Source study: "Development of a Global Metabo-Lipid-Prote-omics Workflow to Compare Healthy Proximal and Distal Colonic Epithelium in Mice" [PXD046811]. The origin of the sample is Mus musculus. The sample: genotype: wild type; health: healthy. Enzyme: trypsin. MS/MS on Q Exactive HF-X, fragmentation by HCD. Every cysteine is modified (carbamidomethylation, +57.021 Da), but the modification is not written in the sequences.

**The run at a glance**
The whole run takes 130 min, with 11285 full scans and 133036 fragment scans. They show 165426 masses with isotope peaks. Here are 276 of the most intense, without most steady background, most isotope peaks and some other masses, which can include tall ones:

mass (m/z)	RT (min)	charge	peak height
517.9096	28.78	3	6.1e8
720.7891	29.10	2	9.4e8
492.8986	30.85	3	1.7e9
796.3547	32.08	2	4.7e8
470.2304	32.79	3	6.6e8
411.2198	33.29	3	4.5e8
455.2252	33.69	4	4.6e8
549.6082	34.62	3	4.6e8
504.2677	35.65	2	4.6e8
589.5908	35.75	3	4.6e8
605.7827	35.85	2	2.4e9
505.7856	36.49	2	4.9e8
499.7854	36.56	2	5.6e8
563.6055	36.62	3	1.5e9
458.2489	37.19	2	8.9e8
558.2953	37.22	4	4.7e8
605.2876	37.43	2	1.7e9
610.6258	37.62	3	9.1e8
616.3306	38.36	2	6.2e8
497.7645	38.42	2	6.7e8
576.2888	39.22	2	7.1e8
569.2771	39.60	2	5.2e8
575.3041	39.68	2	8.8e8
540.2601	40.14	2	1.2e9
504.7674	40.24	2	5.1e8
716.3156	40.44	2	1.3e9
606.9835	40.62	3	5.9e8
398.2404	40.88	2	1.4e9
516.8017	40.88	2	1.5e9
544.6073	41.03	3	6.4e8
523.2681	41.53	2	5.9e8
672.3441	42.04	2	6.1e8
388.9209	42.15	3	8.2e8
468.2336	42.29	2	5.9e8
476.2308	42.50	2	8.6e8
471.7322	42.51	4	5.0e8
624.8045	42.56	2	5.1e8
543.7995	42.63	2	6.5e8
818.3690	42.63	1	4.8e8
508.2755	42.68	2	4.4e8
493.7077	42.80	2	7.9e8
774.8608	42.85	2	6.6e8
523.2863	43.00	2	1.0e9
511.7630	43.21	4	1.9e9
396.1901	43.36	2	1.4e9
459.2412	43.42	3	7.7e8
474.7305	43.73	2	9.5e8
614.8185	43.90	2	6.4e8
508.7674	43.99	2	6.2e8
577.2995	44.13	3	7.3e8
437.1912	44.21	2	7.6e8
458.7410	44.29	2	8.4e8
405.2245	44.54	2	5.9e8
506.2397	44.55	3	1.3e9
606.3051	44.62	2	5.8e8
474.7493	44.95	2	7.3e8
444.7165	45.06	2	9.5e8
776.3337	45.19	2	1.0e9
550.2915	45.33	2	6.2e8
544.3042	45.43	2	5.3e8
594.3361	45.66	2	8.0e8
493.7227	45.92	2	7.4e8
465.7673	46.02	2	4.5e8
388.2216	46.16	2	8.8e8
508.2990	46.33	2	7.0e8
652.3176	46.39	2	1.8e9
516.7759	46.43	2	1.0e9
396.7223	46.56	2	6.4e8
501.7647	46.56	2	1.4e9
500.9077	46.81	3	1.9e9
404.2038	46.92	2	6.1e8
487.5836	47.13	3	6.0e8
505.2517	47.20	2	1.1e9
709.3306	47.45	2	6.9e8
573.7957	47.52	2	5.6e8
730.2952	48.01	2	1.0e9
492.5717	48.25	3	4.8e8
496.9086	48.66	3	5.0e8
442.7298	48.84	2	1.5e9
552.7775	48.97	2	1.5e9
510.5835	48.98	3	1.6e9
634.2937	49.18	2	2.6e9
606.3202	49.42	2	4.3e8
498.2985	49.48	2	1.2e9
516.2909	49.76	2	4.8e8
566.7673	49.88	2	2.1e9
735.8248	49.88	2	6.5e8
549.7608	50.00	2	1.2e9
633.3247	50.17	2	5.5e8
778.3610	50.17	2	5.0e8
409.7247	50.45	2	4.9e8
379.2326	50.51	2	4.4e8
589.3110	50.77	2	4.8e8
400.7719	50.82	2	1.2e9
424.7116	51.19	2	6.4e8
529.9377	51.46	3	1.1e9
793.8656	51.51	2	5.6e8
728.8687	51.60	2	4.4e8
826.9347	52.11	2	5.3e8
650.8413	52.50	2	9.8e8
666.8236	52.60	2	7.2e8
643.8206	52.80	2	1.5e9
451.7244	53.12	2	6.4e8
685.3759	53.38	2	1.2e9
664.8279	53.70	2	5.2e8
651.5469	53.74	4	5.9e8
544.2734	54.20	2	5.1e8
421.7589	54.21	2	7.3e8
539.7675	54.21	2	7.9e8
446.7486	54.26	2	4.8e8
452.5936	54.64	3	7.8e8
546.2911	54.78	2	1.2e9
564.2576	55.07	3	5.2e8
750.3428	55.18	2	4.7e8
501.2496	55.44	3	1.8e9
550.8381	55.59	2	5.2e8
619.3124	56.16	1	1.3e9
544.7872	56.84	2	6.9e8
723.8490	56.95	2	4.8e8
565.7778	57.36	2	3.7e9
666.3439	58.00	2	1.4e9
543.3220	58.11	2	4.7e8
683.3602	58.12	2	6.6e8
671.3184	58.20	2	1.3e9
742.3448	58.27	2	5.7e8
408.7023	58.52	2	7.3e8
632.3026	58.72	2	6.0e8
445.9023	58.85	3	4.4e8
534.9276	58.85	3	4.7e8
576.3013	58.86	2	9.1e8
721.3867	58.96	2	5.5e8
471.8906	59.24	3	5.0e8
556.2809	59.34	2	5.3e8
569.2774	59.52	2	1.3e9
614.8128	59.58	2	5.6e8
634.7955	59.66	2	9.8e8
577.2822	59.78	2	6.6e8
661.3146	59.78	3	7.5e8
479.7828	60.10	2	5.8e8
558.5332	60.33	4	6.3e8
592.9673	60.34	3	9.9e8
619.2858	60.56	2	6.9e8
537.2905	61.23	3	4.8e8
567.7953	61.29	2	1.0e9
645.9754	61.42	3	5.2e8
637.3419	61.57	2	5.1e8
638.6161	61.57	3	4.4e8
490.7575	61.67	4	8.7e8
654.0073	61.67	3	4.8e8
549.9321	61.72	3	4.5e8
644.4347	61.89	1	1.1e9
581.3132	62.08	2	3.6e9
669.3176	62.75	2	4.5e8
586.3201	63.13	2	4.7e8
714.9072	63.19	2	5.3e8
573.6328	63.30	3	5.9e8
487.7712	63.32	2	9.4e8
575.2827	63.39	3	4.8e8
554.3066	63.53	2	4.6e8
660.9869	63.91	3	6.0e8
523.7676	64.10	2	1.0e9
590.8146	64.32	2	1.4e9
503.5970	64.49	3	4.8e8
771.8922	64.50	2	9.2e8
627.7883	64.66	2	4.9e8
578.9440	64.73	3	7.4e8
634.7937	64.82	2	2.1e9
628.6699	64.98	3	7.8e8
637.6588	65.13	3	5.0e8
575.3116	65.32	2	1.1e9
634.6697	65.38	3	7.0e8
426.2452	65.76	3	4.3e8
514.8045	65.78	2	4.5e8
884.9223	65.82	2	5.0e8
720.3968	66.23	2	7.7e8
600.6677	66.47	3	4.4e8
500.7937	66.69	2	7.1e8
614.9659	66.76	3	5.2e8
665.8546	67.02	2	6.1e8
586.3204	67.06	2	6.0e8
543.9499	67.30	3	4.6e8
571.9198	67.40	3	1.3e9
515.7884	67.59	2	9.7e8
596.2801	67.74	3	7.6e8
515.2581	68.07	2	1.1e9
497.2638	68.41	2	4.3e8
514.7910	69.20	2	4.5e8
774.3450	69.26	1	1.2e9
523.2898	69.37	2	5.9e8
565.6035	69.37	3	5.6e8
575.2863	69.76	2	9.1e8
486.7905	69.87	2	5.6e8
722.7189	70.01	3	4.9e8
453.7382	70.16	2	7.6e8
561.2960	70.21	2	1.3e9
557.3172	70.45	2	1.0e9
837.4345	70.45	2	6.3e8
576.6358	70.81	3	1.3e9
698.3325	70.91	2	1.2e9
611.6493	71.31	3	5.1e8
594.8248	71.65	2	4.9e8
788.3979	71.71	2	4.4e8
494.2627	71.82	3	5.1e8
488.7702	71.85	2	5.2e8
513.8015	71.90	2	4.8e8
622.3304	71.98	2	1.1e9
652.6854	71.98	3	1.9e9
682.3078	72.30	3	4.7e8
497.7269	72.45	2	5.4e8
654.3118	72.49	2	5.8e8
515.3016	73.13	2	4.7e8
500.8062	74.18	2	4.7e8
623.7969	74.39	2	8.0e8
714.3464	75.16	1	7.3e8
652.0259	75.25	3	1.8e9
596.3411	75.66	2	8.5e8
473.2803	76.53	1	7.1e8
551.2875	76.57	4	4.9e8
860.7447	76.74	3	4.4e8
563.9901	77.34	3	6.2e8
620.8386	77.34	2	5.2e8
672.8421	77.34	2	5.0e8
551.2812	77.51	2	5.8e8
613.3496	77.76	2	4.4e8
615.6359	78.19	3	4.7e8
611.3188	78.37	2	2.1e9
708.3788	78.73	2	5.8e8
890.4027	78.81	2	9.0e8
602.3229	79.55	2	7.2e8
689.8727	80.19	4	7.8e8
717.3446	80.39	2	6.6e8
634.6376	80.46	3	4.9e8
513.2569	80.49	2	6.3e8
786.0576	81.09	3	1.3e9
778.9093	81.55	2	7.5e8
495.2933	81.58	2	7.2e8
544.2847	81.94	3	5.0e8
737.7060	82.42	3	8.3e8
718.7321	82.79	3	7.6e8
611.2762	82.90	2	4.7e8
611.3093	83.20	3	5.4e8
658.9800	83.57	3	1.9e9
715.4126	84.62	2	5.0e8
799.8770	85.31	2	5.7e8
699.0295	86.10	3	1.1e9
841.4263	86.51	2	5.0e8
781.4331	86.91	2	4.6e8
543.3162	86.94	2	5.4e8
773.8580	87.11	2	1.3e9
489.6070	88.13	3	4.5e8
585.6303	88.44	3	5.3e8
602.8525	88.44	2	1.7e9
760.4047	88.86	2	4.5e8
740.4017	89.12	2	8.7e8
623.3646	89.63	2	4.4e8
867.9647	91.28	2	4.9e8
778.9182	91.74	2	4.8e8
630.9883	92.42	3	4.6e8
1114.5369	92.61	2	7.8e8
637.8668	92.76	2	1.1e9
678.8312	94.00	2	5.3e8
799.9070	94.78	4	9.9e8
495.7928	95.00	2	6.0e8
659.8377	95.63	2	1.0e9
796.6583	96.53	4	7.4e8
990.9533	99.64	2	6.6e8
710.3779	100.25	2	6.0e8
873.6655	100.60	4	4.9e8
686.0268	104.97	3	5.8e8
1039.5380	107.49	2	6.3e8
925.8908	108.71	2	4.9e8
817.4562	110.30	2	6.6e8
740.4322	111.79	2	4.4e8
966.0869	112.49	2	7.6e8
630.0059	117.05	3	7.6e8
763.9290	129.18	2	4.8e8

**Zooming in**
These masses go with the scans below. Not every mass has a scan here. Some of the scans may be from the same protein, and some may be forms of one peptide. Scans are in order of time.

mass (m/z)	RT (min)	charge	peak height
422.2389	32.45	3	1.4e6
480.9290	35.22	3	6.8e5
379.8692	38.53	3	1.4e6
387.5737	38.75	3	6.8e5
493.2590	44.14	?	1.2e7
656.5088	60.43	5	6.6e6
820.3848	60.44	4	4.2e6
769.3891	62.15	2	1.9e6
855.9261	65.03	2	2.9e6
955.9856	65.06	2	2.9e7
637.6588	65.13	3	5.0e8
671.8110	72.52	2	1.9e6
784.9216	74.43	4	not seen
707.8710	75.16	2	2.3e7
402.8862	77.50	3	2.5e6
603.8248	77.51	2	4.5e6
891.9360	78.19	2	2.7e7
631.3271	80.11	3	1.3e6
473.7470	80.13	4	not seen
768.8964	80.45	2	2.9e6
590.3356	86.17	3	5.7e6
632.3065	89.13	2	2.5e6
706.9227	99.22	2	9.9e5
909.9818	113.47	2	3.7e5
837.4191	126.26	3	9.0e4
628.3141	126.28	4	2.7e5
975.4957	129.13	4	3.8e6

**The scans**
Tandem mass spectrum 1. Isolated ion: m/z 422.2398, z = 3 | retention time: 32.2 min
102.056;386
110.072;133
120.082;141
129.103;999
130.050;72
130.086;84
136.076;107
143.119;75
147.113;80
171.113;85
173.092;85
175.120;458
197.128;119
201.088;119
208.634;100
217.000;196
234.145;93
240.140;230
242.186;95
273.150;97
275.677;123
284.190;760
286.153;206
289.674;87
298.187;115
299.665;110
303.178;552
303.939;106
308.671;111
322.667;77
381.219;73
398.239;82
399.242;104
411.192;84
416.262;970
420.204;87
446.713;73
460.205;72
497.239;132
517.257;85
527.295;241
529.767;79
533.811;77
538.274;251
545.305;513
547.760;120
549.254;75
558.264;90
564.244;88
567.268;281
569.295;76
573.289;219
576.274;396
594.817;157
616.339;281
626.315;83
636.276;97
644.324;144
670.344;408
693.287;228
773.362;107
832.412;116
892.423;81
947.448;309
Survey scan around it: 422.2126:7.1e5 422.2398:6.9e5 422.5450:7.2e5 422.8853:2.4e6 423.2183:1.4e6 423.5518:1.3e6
Putative peptide: RKNPVTSTFSK
ID confidence: 90%
From: 5'-AMP-activated protein kinase catalytic subunit alpha-1 (Prkaa1, Q5EG47)
Marked peaks: 129.103 -> y1-H2O | 670.344 -> y6 | 240.140 -> b4-NH3^2 | 120.082 -> Imm-F | 298.187 -> b5^2 | 399.242 -> b3 | 234.145 -> y2 | 289.674 -> b5-NH3^2 | 130.086 -> y1-NH3 | 147.113 -> y1 | 569.295 -> y5 | 381.219 -> y3

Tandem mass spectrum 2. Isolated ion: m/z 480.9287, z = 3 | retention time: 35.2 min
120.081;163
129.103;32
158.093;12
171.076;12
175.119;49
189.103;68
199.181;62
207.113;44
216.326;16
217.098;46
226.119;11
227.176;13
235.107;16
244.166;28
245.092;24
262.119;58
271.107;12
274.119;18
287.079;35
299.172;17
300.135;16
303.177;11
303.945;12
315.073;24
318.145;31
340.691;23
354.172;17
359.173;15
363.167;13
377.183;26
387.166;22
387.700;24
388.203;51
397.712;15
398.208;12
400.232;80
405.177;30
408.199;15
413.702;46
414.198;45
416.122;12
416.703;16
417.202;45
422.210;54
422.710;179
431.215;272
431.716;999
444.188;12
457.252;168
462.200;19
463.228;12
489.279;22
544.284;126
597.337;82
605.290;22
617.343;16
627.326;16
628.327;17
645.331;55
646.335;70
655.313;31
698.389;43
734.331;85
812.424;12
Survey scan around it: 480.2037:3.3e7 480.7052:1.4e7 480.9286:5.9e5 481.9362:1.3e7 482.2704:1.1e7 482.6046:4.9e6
Putative peptide: WSTPRVSGAVPGAR
ID confidence: 90%
From: Kelch domain-containing protein 3 (Klhdc3, A0A0R4J0W0)
Marked peaks: 400.232 -> y4 | 175.119 -> y1 | 274.119 -> b2 | 628.327 -> b5 | 158.093 -> y1-NH3 | 463.228 -> b9-NH3^2 | 303.177 -> y3
Further peaks fit a co-eluting peptide: FNTPQQPK [z=2] - 244.166 -> y2 | 262.119 -> b2 | 363.167 -> b3 | 597.337 -> y5 | 698.389 -> y6 | 812.424 -> y7

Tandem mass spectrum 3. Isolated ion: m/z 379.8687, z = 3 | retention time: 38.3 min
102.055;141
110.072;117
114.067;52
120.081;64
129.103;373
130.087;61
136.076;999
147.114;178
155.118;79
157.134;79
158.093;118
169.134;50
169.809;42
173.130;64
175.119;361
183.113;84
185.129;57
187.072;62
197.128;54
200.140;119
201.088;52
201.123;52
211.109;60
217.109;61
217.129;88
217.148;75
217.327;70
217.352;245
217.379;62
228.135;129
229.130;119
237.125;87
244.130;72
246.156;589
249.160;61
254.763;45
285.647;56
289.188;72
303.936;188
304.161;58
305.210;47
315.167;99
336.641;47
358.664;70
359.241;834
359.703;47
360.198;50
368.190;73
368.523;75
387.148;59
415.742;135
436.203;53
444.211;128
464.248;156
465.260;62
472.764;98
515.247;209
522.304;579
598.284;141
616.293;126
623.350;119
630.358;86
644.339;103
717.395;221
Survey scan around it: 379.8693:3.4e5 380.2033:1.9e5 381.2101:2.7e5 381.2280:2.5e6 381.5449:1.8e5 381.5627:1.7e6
Putative peptide: KDAEATYLAR
ID confidence: 99%
From: Keratin, type I cytoskeletal 19 (Krt19, P19001) (or a close relative)
Marked peaks: 136.076 -> Imm-Y | 359.241 -> y3 | 246.156 -> y2 | 522.304 -> y4 | 175.119 -> y1 | 515.247 -> b5 | 598.284 -> b6-H2O | 102.055 -> Imm-E | 444.211 -> b4 | 616.293 -> b6 | 229.130 -> y2-NH3 | 623.350 -> y5 | 158.093 -> y1-NH3 | 315.167 -> b3 | 157.134 -> internal-LA-CO | 244.130 -> b2 | 187.072 -> internal-DA | 185.129 -> internal-LA | 201.088 -> internal-AE

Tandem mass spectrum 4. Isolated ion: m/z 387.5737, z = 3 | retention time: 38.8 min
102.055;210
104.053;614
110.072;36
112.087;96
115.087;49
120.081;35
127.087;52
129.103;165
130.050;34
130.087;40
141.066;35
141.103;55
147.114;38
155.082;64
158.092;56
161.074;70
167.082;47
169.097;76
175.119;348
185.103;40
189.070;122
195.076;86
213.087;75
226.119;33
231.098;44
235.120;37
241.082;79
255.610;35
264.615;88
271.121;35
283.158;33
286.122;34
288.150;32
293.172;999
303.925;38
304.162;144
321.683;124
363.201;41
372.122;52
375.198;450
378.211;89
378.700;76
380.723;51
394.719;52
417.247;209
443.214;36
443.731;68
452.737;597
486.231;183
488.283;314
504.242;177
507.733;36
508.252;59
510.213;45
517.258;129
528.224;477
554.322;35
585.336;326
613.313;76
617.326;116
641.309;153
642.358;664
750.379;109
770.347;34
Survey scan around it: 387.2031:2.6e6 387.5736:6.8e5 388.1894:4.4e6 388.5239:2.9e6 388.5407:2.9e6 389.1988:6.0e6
Putative peptide: LFRHPHIIK
ID confidence: 90%
From: 5'-AMP-activated protein kinase catalytic subunit alpha-1 (Prkaa1, Q5EG47) (or a close relative)
Marked peaks: 129.103 -> y1-H2O | 112.087 -> Imm-R-NH3 | 394.719 -> b6^2 | 130.087 -> y1-NH3 | 147.114 -> y1 | 110.072 -> Imm-H | 120.081 -> Imm-F | 554.322 -> b4
Further peaks fit a co-eluting peptide: MGPAIER [z=2] - 175.119 -> y1 | 189.070 -> b2 | 286.122 -> b3 | 304.162 -> y2 | 417.247 -> y3 | 488.283 -> y4 | 585.336 -> y5 | 642.358 -> y6

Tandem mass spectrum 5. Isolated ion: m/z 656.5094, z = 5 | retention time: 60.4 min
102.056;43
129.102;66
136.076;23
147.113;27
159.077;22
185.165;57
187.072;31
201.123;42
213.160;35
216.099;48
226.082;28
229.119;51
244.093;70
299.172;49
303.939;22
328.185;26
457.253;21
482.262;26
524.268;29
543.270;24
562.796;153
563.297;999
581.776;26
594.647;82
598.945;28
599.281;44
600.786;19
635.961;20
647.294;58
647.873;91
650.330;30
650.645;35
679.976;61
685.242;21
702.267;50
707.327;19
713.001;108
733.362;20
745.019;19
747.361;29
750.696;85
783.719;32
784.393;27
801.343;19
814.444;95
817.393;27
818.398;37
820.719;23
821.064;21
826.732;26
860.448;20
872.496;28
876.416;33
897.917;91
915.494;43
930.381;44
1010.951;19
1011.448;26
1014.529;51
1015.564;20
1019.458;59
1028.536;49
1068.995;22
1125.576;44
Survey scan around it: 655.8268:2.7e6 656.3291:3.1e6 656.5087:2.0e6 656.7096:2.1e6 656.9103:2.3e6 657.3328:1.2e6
Putative peptide: NETGGGEGVEVLVNEPYEKDDGEKGQYTHK
ID confidence: 90%
From: Phosphatidylinositol transfer protein alpha isoform (Pitpna, P53810)
Marked peaks: 713.001 -> y18^3 | 897.917 -> y15^2 | 750.696 -> y19^3 | 244.093 -> b2 | 129.102 -> y1-H2O | 679.976 -> y17^3 | 1019.458 -> y17^2 | 702.267 -> b8 | 216.099 -> a2 | 599.281 -> y15^3 M+1 | 930.381 -> b10 | 102.056 -> Imm-E | 783.719 -> y20^3 | 524.268 -> y9^2 | 598.945 -> y15^3 | 226.082 -> b2-H2O | 147.113 -> y1 | 581.776 -> y10^2 | 328.185 -> internal-VEV | 1011.448 -> b11-H2O | 826.732 -> y21^3 | 136.076 -> Imm-Y | 1068.995 -> y18^2 | 685.242 -> b8-NH3 | 733.362 -> y6 | 801.343 -> b9 | 1010.951 -> y17-NH3^2

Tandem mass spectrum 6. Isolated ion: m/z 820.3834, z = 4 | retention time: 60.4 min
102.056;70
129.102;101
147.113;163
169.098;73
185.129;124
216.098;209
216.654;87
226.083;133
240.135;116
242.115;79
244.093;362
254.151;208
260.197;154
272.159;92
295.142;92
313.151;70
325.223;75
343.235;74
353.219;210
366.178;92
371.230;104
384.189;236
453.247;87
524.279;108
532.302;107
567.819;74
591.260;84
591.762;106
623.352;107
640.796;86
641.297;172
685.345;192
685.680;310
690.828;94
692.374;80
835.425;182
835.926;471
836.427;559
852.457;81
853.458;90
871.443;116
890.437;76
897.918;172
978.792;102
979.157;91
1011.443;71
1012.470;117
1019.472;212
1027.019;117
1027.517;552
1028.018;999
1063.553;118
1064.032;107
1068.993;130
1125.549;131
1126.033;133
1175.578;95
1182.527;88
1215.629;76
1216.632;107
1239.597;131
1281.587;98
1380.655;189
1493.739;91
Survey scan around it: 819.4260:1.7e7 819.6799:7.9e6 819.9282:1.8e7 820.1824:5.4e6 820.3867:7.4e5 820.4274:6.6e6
The same neutral mass as scan 5, at another charge and at about the same time. Shared peaks include scan 5's b2, y1, y15^2, y17^2 and y18^2.
Putative peptide: NETGGGEGVEVLVNEPYEKDDGEKGQYTHK
ID confidence: 90%
From: Phosphatidylinositol transfer protein alpha isoform (Pitpna, P53810)
Marked peaks: 244.093 -> b2 | 1019.472 -> y17^2 | 216.098 -> a2 | 897.918 -> y15^2 | 147.113 -> y1 | 226.083 -> b2-H2O | 1125.549 -> y19^2 | 1239.597 -> y21^2 | 1068.993 -> y18^2 | 1012.470 -> y28^3 | 978.792 -> y27^3 | 129.102 -> y1-H2O | 1011.443 -> b11-H2O | 102.056 -> Imm-E

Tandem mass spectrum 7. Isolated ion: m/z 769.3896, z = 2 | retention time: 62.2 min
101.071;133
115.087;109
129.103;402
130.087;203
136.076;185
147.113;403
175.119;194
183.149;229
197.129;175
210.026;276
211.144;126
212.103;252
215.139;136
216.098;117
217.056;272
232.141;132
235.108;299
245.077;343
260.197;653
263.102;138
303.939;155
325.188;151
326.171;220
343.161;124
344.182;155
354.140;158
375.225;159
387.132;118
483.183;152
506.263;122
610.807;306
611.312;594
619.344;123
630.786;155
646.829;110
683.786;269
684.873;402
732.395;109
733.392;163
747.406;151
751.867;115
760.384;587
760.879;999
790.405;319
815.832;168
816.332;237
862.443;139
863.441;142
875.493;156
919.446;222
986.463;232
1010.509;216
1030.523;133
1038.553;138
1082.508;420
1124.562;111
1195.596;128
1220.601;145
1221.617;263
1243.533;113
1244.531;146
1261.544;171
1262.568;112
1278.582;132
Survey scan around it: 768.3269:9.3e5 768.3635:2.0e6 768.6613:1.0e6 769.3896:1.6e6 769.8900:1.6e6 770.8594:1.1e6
Putative peptide: QNQEYKQLMDIK
ID confidence: 99%
From: Keratin, type I cytoskeletal 19 (Krt19, P19001) (or a close relative)
Marked peaks: 760.879 -> precursor-NH3^2 | 260.197 -> y2 | 760.384 -> precursor-H2O^2 | 147.113 -> y1 | 129.103 -> y1-H2O | 130.087 -> y1-NH3 | 136.076 -> Imm-Y | 1261.544 -> b10-NH3 | 375.225 -> y3 | 354.140 -> b3-NH3 | 875.493 -> y7 | 630.786 -> b10-H2O^2 | 483.183 -> b4-NH3 | 747.406 -> y6 | 1038.553 -> y8 | 101.071 -> a1 | 1278.582 -> b10 | 619.344 -> y5 | 506.263 -> y4

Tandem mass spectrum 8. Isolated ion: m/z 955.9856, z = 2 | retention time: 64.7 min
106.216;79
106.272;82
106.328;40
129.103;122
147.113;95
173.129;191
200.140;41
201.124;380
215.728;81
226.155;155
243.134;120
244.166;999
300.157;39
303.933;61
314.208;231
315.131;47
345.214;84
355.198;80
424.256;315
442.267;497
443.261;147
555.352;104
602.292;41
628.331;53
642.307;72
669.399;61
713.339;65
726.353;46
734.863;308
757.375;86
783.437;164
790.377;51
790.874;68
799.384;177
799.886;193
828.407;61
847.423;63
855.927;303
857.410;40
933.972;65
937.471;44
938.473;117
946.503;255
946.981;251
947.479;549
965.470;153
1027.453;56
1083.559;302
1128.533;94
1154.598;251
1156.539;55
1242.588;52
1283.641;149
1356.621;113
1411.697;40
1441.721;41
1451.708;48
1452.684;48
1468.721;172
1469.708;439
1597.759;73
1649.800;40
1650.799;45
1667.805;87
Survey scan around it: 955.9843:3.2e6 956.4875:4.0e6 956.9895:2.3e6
Putative peptide: SLLEGQEAHYNNLPTPK
ID confidence: 99%
From: Keratin, type I cytoskeletal 19 (Krt19, P19001) (or a close relative)
Marked peaks: 244.166 -> y2 | 947.479 -> precursor-NH3^2 | 442.267 -> y4 | 1469.708 -> b13 | 201.124 -> b2 | 424.256 -> y4-H2O | 734.863 -> y13^2 | 855.927 -> y15^2 | 1083.559 -> y9 | 946.503 -> y8 | 946.981 -> precursor-H2O^2 | 1154.598 -> y10 | 314.208 -> b3 | 799.886 -> y14^2 M+1 | 173.129 -> a2 | 799.384 -> y14^2 | 1468.721 -> y13 | 783.437 -> y7 | 226.155 -> y2-H2O | 965.470 -> b9 | 1283.641 -> y11 | 129.103 -> y1-H2O | 243.134 -> internal-LE | 1356.621 -> b12 | 555.352 -> y5 | 147.113 -> y1 | 1128.533 -> b10 | 1667.805 -> b15 | 757.375 -> b7 | 345.214 -> y3 | 1597.759 -> y14 | 790.874 -> y14-NH3^2 | 669.399 -> y6 | 828.407 -> b8 | 628.331 -> b6 | 1242.588 -> b11 | 790.377 -> y14-H2O^2 | 1452.684 -> b13-NH3 | 315.131 -> internal-EGQ | 726.353 -> b13-H2O^2 | 1650.799 -> b15-H2O M+1 | 937.471 -> a9 | 1411.697 -> y12 | 1649.800 -> b15-H2O | 300.157 -> internal-LEG

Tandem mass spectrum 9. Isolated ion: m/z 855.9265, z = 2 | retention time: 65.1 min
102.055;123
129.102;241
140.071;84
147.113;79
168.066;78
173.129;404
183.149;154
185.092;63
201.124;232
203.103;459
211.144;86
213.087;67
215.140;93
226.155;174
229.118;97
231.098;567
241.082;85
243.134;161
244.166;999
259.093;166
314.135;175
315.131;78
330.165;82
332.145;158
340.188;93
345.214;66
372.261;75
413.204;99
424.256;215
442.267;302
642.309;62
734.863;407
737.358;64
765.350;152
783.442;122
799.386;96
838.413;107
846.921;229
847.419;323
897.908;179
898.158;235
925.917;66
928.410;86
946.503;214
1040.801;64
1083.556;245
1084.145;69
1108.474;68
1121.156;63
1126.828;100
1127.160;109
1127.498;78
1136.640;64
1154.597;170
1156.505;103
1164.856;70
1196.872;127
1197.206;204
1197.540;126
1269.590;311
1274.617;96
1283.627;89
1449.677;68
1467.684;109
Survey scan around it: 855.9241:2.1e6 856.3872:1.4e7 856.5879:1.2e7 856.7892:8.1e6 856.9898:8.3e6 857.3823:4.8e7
Against scan 8, the neutral mass is about 200.12 Da lighter. The two peak together, so the shorter may have broken off the longer in the ion source. The peaks in common include scan 8's y4, y7, y8, y9, y10, y11, y13^2 and y14^2. Shifted by that mass: scan 8's b9 to 765.350 (b7 here), b10 to 928.410 (b8 here), b12 to 1156.505 (b10 here), b13 to 1269.590 (b11 here), b15 to 1467.684 (b13 here).
Putative peptide: LEGQEAHYNNLPTPK
ID confidence: 99%
From: Keratin, type I cytoskeletal 19 (Krt19, P19001) (or a close relative)
Marked peaks: 244.166 -> y2 | 734.863 -> y13^2 | 847.419 -> precursor-NH3^2 | 1269.590 -> b11 | 442.267 -> y4 | 1083.556 -> y9 | 129.102 -> y1-H2O | 846.921 -> precursor-H2O^2 | 424.256 -> y4-H2O | 946.503 -> y8 | 226.155 -> y2-H2O | 1154.597 -> y10 | 243.134 -> b2 | 183.149 -> internal-LP-CO | 765.350 -> b7 | 102.055 -> Imm-E | 783.442 -> y7 | 1467.684 -> b13 | 1156.505 -> b10 | 799.386 -> y14^2 | 215.140 -> a2 | 1283.627 -> y11 | 211.144 -> internal-LP | 928.410 -> b8 | 147.113 -> y1 | 315.131 -> internal-EGQ | 1449.677 -> b13-H2O | 345.214 -> y3 | 737.358 -> a7

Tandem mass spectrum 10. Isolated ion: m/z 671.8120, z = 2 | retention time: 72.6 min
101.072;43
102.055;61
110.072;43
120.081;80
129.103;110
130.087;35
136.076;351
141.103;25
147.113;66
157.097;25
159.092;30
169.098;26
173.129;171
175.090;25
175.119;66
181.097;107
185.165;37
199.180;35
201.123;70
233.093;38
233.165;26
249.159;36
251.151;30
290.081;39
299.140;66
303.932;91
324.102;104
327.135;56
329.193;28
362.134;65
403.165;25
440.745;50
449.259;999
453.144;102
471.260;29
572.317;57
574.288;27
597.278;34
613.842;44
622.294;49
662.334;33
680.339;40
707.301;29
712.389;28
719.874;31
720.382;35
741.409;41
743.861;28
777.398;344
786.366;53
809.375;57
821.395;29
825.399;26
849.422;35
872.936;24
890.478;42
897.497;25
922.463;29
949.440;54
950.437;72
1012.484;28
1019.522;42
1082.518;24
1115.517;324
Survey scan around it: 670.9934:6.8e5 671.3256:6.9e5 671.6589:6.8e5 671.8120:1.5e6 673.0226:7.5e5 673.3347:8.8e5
Putative peptide: YCELPPYLCK
ID confidence: 99%
From: Lysophospholipase D GDPD1 (Gdpd1, Q9CRY7)
Marked peaks: 136.076 -> Imm-Y | 777.398 -> y6 | 129.103 -> y1-H2O | 324.102 -> b2 | 453.144 -> b3 | 147.113 -> y1 | 102.055 -> Imm-E | 1019.522 -> y8 | 890.478 -> y7 | 680.339 -> y5 | 130.087 -> y1-NH3 | 471.260 -> internal-LPPY | 403.165 -> internal-CEL

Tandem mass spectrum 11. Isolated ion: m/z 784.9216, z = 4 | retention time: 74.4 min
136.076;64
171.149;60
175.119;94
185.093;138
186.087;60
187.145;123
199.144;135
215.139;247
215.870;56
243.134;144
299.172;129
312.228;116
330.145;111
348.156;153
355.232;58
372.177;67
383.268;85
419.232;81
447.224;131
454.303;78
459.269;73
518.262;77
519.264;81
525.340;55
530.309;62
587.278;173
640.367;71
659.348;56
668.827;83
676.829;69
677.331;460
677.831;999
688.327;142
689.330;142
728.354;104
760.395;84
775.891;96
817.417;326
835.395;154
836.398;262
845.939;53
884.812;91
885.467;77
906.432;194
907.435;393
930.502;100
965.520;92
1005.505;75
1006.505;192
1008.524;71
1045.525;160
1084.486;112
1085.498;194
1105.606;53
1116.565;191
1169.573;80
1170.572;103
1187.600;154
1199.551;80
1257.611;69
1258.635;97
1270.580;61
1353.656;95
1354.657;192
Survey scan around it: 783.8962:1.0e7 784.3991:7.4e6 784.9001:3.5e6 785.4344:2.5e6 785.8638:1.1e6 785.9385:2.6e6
Putative peptide: IEELNTQVAVHSEQIQISKTEVTDLRR
ID confidence: 60%
From: Keratin, type I cytoskeletal 19 (Krt19, P19001) (or a close relative), if the peptide is right
Marked peaks: 215.139 -> a2 | 1116.565 -> b20-NH3^2 | 243.134 -> b2 | 175.119 -> y1 | 965.520 -> y25^3 | 884.812 -> y23^3 | 1008.524 -> y26^3 | 372.177 -> b3 | 1105.606 -> y19^2
Further peaks fit a co-eluting peptide: VVLAAADLGTEAGVQR [z=2] - 199.144 -> b2 | 312.228 -> b3 | 383.268 -> b4 | 454.303 -> b5 | 459.269 -> y4 | 525.340 -> b6 | 530.309 -> y5 | 640.367 -> b7 | 659.348 -> y6 | 760.395 -> y7 | 817.417 -> y8 | 930.502 -> y9 | 1045.525 -> y10 | 1187.600 -> y12 | 1258.635 -> y13

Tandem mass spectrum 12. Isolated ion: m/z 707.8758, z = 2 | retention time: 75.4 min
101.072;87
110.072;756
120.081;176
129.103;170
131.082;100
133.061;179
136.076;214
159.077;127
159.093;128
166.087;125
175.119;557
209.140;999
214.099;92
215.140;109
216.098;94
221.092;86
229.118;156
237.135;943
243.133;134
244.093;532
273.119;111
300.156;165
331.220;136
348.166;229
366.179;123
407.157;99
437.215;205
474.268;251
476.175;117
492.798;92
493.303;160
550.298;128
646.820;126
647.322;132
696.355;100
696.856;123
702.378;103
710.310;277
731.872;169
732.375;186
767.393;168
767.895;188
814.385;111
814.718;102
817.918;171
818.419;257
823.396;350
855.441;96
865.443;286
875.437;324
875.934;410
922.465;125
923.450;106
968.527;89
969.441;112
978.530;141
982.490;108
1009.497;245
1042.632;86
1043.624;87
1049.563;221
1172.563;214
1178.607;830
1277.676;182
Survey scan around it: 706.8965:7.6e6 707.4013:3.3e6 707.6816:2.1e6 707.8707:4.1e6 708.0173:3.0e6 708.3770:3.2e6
Putative peptide: HVEAIYIDIADR
ID confidence: 90%
From: Phosphatidylinositol transfer protein alpha isoform (Pitpna, P53810)
Marked peaks: 209.140 -> a2 | 237.135 -> b2 | 1178.607 -> y10 | 110.072 -> Imm-H | 175.119 -> y1 | 865.443 -> y7 | 474.268 -> y4 | 348.166 -> b3-H2O | 1049.563 -> y9 | 136.076 -> Imm-Y | 437.215 -> b4 | 1277.676 -> y11 | 300.156 -> internal-VEA | 229.118 -> internal-VE | 978.530 -> y8 | 550.298 -> b5 | 366.179 -> b3 | 273.119 -> y2-NH3 | 702.378 -> y6
Further peaks fit a co-eluting peptide: DQYSVIFESGDR [z=2] - 244.093 -> b2 | 407.157 -> b3 | 710.310 -> y6 | 823.396 -> y7 | 922.465 -> y8 | 1009.497 -> y9 | 1172.563 -> y10

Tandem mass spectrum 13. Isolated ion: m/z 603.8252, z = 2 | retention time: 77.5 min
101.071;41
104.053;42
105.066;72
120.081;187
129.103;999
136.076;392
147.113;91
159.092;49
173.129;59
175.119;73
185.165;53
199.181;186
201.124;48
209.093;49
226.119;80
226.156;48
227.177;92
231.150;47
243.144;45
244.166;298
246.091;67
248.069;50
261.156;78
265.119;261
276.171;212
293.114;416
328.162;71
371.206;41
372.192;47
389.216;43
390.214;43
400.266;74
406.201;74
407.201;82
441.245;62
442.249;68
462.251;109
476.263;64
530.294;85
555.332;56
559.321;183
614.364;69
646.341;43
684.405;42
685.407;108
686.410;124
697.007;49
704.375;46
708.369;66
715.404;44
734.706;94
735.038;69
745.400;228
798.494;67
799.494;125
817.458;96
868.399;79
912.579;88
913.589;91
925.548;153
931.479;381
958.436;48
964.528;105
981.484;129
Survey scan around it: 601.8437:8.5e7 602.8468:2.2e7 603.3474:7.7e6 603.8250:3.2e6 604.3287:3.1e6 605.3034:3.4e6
Putative peptide: FKWWGLQNK
ID confidence: 99%
From: Phosphatidylinositol transfer protein alpha isoform (Pitpna, P53810)
Marked peaks: 129.103 -> y1-H2O | 931.479 -> y7 | 745.400 -> y6 | 276.171 -> b2 | 120.081 -> Imm-F | 559.321 -> y5 | 462.251 -> b3 | 147.113 -> y1 | 530.294 -> y8^2 | 261.156 -> y2 | 159.092 -> Imm-W | 372.192 -> y3-NH3 | 389.216 -> y3 | 101.071 -> Imm-Q | 371.206 -> y3-H2O
Further peaks fit a co-eluting peptide: NKFLIDGFPR [z=2] - 175.119 -> y1 | 243.144 -> b2 | 390.214 -> b3 | 476.263 -> y4 | 704.375 -> y6 | 817.458 -> y7 | 964.528 -> y8

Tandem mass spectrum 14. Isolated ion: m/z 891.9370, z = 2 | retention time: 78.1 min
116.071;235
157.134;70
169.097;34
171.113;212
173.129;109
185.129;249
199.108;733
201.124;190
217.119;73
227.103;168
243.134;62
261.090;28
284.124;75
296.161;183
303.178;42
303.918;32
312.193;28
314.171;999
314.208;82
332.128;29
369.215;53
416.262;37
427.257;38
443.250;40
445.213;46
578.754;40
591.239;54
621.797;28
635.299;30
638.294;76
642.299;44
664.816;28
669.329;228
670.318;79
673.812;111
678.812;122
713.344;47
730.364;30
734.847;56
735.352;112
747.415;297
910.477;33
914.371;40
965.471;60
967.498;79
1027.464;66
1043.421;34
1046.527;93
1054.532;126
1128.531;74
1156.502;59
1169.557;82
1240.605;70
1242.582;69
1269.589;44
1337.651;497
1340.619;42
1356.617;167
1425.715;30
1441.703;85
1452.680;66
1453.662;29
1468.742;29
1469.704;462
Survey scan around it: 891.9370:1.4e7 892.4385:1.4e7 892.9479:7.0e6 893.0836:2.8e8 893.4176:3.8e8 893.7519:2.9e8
Compared with scan 8, the neutral mass is about 128.10 Da lighter. Recurring here: that scan's b2, b3, b9, b10, b11, b12 and b13. Moved by the same mass: that scan's y2 to 116.071 (y1 here), y3 to 217.119 (y2 here), y4 to 314.171 (y3 here), y5 to 427.257 (y4 here), y13 to 1340.619 (y12 here).
Putative peptide: SLLEGQEAHYNNLPTP
ID confidence: 99%
From: Keratin, type I cytoskeletal 19 (Krt19, P19001) (or a close relative)
Marked peaks: 314.171 -> y3 | 199.108 -> y2-H2O | 1469.704 -> b13 | 116.071 -> y1 | 201.124 -> b2 | 296.161 -> y3-H2O | 1356.617 -> b12 | 678.812 -> b12^2 | 735.352 -> b13^2 | 173.129 -> a2 | 1441.703 -> a13 | 314.208 -> b3 | 1128.531 -> b10 | 217.119 -> y2 | 1242.582 -> b11 | 1452.680 -> b13-NH3 | 243.134 -> internal-LE | 965.471 -> b9 | 642.299 -> y11^2 | 1340.619 -> y12 | 443.250 -> b4 | 427.257 -> y4 | 621.797 -> b11^2 | 312.193 -> internal-LPT

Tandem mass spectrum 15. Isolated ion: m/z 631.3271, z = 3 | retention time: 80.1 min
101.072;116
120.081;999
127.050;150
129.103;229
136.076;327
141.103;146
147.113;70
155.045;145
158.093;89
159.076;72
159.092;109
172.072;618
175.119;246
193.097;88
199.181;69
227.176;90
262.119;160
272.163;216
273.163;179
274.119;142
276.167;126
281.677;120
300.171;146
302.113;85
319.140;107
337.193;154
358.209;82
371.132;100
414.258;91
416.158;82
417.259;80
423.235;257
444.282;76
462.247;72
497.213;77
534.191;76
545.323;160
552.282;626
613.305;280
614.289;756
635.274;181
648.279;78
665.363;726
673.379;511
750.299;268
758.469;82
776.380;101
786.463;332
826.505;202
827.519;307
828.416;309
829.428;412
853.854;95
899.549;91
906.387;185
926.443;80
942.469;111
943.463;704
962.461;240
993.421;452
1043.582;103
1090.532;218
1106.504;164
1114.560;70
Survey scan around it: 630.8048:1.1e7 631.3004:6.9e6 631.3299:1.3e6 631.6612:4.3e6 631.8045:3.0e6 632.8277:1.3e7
Putative peptide: RLFQQILSGVDYCHR
ID confidence: 99%
From: 5'-AMP-activated protein kinase catalytic subunit alpha-1 (Prkaa1, Q5EG47)
Marked peaks: 120.081 -> Imm-F | 673.379 -> b5 | 993.421 -> y8 | 786.463 -> b6 | 136.076 -> Imm-Y | 750.299 -> y5 | 175.119 -> y1 | 906.387 -> y7 | 635.274 -> y4 | 273.163 -> b4^2 | 1106.504 -> y9 | 545.323 -> b4 | 337.193 -> b5^2 | 101.072 -> Imm-Q | 899.549 -> b7 | 158.093 -> y1-NH3 | 758.469 -> a6 | 417.259 -> b3 | 497.213 -> y8^2
Further peaks fit a co-eluting peptide: GNFNYIEFTR [z=2] - 172.072 -> b2 | 276.167 -> y2 | 319.140 -> b3 | 423.235 -> y3 | 552.282 -> y4 | 665.363 -> y5 | 942.469 -> y7

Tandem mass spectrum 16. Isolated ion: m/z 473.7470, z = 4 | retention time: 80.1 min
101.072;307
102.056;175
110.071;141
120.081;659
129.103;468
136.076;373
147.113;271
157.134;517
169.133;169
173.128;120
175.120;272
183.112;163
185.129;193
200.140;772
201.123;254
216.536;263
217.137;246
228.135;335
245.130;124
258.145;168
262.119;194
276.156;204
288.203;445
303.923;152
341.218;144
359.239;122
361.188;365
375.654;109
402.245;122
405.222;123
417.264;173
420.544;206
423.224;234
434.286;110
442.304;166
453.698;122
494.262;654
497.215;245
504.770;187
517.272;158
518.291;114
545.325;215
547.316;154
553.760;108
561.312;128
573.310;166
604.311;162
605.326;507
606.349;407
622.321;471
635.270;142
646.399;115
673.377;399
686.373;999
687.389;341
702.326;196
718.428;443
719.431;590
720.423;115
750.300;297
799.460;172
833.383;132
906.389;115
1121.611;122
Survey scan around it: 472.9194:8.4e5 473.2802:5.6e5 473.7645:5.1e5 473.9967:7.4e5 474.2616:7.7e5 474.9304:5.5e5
Same neutral mass as scan 15, in a different charge state and at about the same time. Shared peaks include that scan's b3, b4, b5, y1, y4, y5, y7 and y8^2.
Putative peptide: RLFQQILSGVDYCHR
ID confidence: 99%
From: 5'-AMP-activated protein kinase catalytic subunit alpha-1 (Prkaa1, Q5EG47)
Marked peaks: 120.081 -> Imm-F | 673.377 -> b5 | 136.076 -> Imm-Y | 101.072 -> Imm-Q | 750.300 -> y5 | 175.120 -> y1 | 497.215 -> y8^2 | 545.325 -> b4 | 417.264 -> b3 | 258.145 -> internal-LSG | 635.270 -> y4 | 110.071 -> Imm-H | 453.698 -> y7^2 | 906.389 -> y7 | 375.654 -> y5^2 | 553.760 -> y9^2
Further peaks fit a co-eluting peptide: KISLEDIQAFEK [z=3] - 147.113 -> y1 | 276.156 -> y2 | 423.224 -> y3 | 442.304 -> b4 | 494.262 -> y4 | 622.321 -> y5 | 686.373 -> b6 | 799.460 -> b7

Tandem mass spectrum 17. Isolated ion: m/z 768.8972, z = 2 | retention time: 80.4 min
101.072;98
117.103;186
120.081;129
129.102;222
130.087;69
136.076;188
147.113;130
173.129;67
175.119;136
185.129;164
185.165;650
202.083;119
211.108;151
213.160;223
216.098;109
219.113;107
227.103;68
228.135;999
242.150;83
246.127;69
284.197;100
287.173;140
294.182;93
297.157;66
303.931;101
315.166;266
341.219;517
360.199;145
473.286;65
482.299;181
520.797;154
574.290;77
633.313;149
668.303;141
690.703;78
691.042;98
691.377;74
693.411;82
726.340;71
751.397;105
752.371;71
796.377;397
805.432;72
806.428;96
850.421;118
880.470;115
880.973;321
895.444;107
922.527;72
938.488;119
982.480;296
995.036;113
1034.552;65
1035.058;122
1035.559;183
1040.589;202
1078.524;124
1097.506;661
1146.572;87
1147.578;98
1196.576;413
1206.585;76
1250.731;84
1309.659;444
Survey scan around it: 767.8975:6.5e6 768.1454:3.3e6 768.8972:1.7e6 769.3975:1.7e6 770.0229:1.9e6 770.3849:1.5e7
Putative peptide: VQLVDSVYCIGQR
ID confidence: 99%
From: Cytoplasmic protein NCK2 (Nck2, O55033)
Marked peaks: 228.135 -> b2 | 1097.506 -> y9 | 185.165 -> internal-LV-CO | 341.219 -> b3 | 1309.659 -> y11 | 1196.576 -> y10 | 796.377 -> y6 | 982.480 -> y8 | 213.160 -> internal-LV | 136.076 -> Imm-Y | 211.108 -> b2-NH3 | 633.313 -> y5 | 360.199 -> y3 | 175.119 -> y1 | 895.444 -> y7 | 101.072 -> Imm-Q | 242.150 -> internal-QL | 473.286 -> y4

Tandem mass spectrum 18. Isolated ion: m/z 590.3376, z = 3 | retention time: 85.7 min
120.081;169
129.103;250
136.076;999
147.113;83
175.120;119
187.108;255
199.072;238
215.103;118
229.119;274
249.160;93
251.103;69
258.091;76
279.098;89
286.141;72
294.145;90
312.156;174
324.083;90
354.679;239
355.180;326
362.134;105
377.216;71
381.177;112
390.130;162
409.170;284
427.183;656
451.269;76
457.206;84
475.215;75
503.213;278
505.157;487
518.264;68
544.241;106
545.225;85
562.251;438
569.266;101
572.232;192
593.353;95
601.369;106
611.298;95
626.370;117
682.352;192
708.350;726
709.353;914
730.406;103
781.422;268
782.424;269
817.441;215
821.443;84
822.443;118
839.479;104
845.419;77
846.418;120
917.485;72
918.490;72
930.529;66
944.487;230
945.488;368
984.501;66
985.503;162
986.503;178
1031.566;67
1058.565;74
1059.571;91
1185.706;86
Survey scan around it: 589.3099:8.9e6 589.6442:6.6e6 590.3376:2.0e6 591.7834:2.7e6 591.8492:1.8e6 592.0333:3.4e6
Putative peptide: KFPGPVVNLSEIQNVK
ID confidence: 90%
From: Small muscular protein (Smpx, Q9DC77)
Marked peaks: 129.103 -> y1-H2O | 817.441 -> y7 | 120.081 -> Imm-F | 626.370 -> b6 | 601.369 -> y5 | 839.479 -> b8 | 730.406 -> y6 | 147.113 -> y1 | 930.529 -> y8
Further peaks fit a co-eluting peptide: GPREEIVYLPCIYR [z=3] - 175.120 -> y1 | 451.269 -> y3 | 569.266 -> b5 | 611.298 -> y4 | 682.352 -> b6 | 708.350 -> y5 | 781.422 -> b7 | 944.487 -> b8 | 984.501 -> y7

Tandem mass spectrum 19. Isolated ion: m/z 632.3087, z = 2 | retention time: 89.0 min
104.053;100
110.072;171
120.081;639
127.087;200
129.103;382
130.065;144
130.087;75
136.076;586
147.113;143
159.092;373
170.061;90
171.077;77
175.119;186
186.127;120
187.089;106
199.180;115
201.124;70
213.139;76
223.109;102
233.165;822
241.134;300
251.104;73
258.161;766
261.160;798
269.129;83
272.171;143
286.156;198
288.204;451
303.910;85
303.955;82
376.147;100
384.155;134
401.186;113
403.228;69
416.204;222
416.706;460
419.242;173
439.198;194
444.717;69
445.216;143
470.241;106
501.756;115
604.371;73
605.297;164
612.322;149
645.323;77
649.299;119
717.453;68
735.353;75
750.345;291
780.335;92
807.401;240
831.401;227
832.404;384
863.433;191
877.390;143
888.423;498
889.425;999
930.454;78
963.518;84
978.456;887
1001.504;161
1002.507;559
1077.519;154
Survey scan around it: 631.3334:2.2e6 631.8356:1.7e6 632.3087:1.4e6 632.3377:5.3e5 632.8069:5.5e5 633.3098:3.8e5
Putative peptide: WVDLTMDDIR
ID confidence: 99%
From: Phosphatidylinositol transfer protein alpha isoform (Pitpna, P53810)
Marked peaks: 978.456 -> y8 | 258.161 -> a2 | 288.204 -> y2 | 159.092 -> Imm-W | 750.345 -> y6 | 286.156 -> b2 | 863.433 -> y7 | 175.119 -> y1 | 1077.519 -> y9 | 649.299 -> y5 | 401.186 -> b3 | 104.053 -> Imm-M | 403.228 -> y3
Further peaks fit a co-eluting peptide: FLIGPEGEPFR [z=2] - 261.160 -> b2 | 419.242 -> y3 | 831.401 -> y7 | 888.423 -> y8 | 1001.504 -> y9

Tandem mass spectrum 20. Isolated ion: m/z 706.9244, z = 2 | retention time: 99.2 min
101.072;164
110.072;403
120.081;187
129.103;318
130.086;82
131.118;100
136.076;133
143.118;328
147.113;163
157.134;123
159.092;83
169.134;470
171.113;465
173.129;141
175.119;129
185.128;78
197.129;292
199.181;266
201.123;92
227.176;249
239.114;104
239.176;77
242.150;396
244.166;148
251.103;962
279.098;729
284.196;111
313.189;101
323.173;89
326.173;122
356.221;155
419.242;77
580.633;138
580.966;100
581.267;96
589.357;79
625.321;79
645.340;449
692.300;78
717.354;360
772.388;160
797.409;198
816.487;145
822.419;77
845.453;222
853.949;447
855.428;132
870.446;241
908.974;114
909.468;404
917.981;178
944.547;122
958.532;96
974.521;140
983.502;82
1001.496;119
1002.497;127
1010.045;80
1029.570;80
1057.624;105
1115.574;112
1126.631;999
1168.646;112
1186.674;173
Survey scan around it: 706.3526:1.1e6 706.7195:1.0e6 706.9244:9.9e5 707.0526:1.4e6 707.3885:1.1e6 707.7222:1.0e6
Putative peptide: ILELQVQSILEK
ID confidence: 90%
From: Interferon-induced helicase C domain-containing protein 1 (Ifih1, Q8R5F7)
Marked peaks: 129.103 -> y1-H2O | 199.181 -> a2 | 227.176 -> b2 | 1186.674 -> y10 | 101.072 -> Imm-Q | 147.113 -> y1 | 356.221 -> b3 | 816.487 -> y7 | 944.547 -> y8 | 1168.646 -> y10-H2O | 1057.624 -> y9 | 130.086 -> y1-NH3 | 589.357 -> y5

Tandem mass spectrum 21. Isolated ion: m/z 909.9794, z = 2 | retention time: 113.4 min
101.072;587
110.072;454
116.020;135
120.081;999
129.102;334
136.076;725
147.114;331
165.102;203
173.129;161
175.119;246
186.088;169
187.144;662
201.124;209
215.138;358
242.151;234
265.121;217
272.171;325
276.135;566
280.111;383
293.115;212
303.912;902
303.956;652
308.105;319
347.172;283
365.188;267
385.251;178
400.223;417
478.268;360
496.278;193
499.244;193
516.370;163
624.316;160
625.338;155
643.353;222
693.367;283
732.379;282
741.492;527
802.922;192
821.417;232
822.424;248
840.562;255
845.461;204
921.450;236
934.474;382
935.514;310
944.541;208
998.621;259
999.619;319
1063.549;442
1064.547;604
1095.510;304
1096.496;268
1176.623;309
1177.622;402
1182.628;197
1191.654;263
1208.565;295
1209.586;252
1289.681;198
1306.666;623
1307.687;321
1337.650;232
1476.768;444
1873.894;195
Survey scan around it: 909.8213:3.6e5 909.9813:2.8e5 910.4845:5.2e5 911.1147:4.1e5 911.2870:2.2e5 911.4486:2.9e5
Putative peptide: TLQGLEIELQ(deam)SQLSMK
ID confidence: 50%
Runners-up: TIQGLEIELQ(deam)SQLSMK, 10%
The sequence fits with Ile and with Leu.
From: Keratin, type I cytoskeletal 19 (Krt19, P19001) (or a close relative), if the peptide is right
Marked peaks under the best match: 187.144 -> a2 | 1306.666 -> y11 | 1064.547 -> y9 | 101.072 -> Imm-Q | 1476.768 -> y13 | 400.223 -> b4 | 1177.622 -> y10 | 478.268 -> y4 | 215.138 -> b2 | 129.102 -> y1-H2O | 147.114 -> y1 | 693.367 -> y6 | 347.172 -> y3-H2O | 365.188 -> y3 | 496.278 -> b5-NH3 | 802.922 -> y14^2

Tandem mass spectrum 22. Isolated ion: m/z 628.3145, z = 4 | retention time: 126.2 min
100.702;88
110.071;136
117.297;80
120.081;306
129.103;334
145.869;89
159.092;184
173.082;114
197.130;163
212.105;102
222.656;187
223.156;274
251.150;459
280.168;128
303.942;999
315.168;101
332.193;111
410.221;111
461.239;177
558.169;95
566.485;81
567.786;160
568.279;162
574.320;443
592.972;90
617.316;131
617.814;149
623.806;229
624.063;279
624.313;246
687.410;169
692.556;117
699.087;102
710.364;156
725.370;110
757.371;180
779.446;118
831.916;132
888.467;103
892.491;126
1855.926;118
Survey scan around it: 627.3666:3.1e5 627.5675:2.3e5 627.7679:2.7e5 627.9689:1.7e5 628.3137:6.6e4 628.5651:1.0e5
Putative peptide: QLFCWLDKWVDLTMDDIRR
ID confidence: 90%
From: Phosphatidylinositol transfer protein alpha isoform (Pitpna, P53810)
Marked peaks: 120.081 -> Imm-F | 624.063 -> precursor-NH3^4 | 624.313 -> precursor-NH3^4 M+1 | 623.806 -> precursor-H2O^4 | 222.656 -> y3^2 | 159.092 -> Imm-W | 567.786 -> y9^2 | 710.364 -> y11^2 | 617.814 -> y10^2 M+1 | 831.916 -> y13^2 | 617.316 -> y10^2 | 280.168 -> y4^2 | 888.467 -> y14^2

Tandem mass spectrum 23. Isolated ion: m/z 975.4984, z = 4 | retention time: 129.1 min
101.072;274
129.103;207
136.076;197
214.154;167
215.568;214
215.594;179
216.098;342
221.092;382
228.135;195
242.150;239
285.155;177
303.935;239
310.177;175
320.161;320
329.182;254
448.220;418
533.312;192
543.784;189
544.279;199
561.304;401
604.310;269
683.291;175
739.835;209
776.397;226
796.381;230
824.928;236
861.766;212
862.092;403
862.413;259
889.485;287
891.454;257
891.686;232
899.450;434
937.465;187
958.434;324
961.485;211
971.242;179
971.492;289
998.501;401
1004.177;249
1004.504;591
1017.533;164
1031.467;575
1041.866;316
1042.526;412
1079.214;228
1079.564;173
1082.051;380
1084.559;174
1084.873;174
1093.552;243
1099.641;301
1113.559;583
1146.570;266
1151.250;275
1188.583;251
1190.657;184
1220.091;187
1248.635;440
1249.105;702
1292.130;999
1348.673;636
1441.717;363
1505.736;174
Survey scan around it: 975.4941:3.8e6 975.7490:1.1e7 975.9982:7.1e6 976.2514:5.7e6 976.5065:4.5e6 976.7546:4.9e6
Putative peptide: YGVQLSQIQSVISGFEAQLSDVRADIERQNQEYK
ID confidence: 90%
From: Keratin, type I cytoskeletal 19 (Krt19, P19001) (or a close relative)
Marked peaks: 1292.130 -> y22^2 | 1348.673 -> y23^2 | 1004.504 -> y26^3 M+1 | 1113.559 -> y29^3 | 899.450 -> y23^3 | 448.220 -> b4 | 561.304 -> b5 | 221.092 -> b2 | 1082.051 -> y18^2 | 1441.717 -> y25^2 | 216.098 -> internal-SQ | 320.161 -> b3 | 1041.866 -> y27^3 | 971.492 -> precursor-NH3^4 M+1 | 889.485 -> b8 | 1151.250 -> y30^3 | 101.072 -> Imm-Q | 604.310 -> y9^2 | 1146.570 -> y19^2 | 329.182 -> internal-QLS | 1004.177 -> y26^3 | 242.150 -> internal-QL | 824.928 -> y13^2 | 776.397 -> b7 | 861.766 -> y22^3 | 961.485 -> y25^3 | 129.103 -> y1-H2O | 544.279 -> b5-NH3 | 136.076 -> Imm-Y | 228.135 -> internal-VQ | 533.312 -> a5 | 1220.091 -> y20^2 | 971.242 -> precursor-NH3^4 | 285.155 -> internal-GVQ | 310.177 -> y2 | 1084.559 -> y28^3 | 1505.736 -> y26^2 | 214.154 -> internal-QL-CO | 1017.533 -> b9

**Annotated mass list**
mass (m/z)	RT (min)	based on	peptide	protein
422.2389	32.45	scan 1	RKNPVTSTFSK	Prkaa1
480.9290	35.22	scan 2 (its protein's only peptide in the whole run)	WSTPRVSGAVPGAR	Klhdc3 (rests on one peptide)
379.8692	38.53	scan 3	KDAEATYLAR	Krt19 (or a close relative)
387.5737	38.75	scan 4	LFRHPHIIK	Prkaa1 (or a close relative)
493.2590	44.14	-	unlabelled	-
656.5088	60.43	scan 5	NETGGGEGVEVLVNEPYEKDDGEKGQYTHK	Pitpna
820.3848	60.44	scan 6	NETGGGEGVEVLVNEPYEKDDGEKGQYTHK	Pitpna
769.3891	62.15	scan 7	QNQEYKQLMDIK	Krt19 (or a close relative)
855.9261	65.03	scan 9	LEGQEAHYNNLPTPK	Krt19 (or a close relative)
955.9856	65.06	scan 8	SLLEGQEAHYNNLPTPK	Krt19 (or a close relative)
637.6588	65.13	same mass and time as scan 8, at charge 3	SLLEGQEAHYNNLPTPK	Krt19 (or a close relative)
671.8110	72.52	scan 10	YCELPPYLCK	Gdpd1
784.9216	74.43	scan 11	IEELNTQVAVHSEQIQISKTEVTDLRR (uncertain)	Krt19 (or a close relative), if the peptide is right
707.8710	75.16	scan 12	HVEAIYIDIADR	Pitpna
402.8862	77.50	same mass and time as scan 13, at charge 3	FKWWGLQNK	Pitpna
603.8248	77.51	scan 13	FKWWGLQNK	Pitpna
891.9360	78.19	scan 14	SLLEGQEAHYNNLPTP	Krt19 (or a close relative)
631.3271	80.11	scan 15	RLFQQILSGVDYCHR	Prkaa1
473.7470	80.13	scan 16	RLFQQILSGVDYCHR	Prkaa1
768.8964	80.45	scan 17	VQLVDSVYCIGQR	Nck2
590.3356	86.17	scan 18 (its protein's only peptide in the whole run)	KFPGPVVNLSEIQNVK	Smpx (rests on one peptide)
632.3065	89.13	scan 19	WVDLTMDDIR	Pitpna
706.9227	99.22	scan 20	ILELQVQSILEK	Ifih1
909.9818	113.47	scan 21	TLQGLEIELQ(deam)SQLSMK (only a guess)	Krt19 (or a close relative), if the peptide is right
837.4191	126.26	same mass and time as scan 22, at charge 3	QLFCWLDKWVDLTMDDIRR	Pitpna
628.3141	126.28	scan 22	QLFCWLDKWVDLTMDDIRR	Pitpna
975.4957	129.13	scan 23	YGVQLSQIQSVISGFEAQLSDVRADIERQNQEYK	Krt19 (or a close relative)

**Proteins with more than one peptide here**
- Scans 1, 4, 15 and 16: 3 peptides of 5'-AMP-activated protein kinase catalytic subunit alpha-1 (Prkaa1, Q5EG47). These scans cover residues 81-89, 129-143 and 447-457 of its 559 residues. 1 of the peptides could also come from a close relative.
- Scans 3, 7, 8, 9, 14 and 23: 6 peptides of Keratin, type I cytoskeletal 19 (Krt19, P19001). These scans cover residues 268-277, 334-373 and 385-401 of its 403 residues. Scans 11 and 21 may belong here too.
- Scans 5, 6, 12, 13, 19 and 22: 5 peptides of Phosphatidylinositol transfer protein alpha isoform (Pitpna, P53810). These scans cover residues 32-61, 136-147, 201-209 and 228-246 of its 271 residues.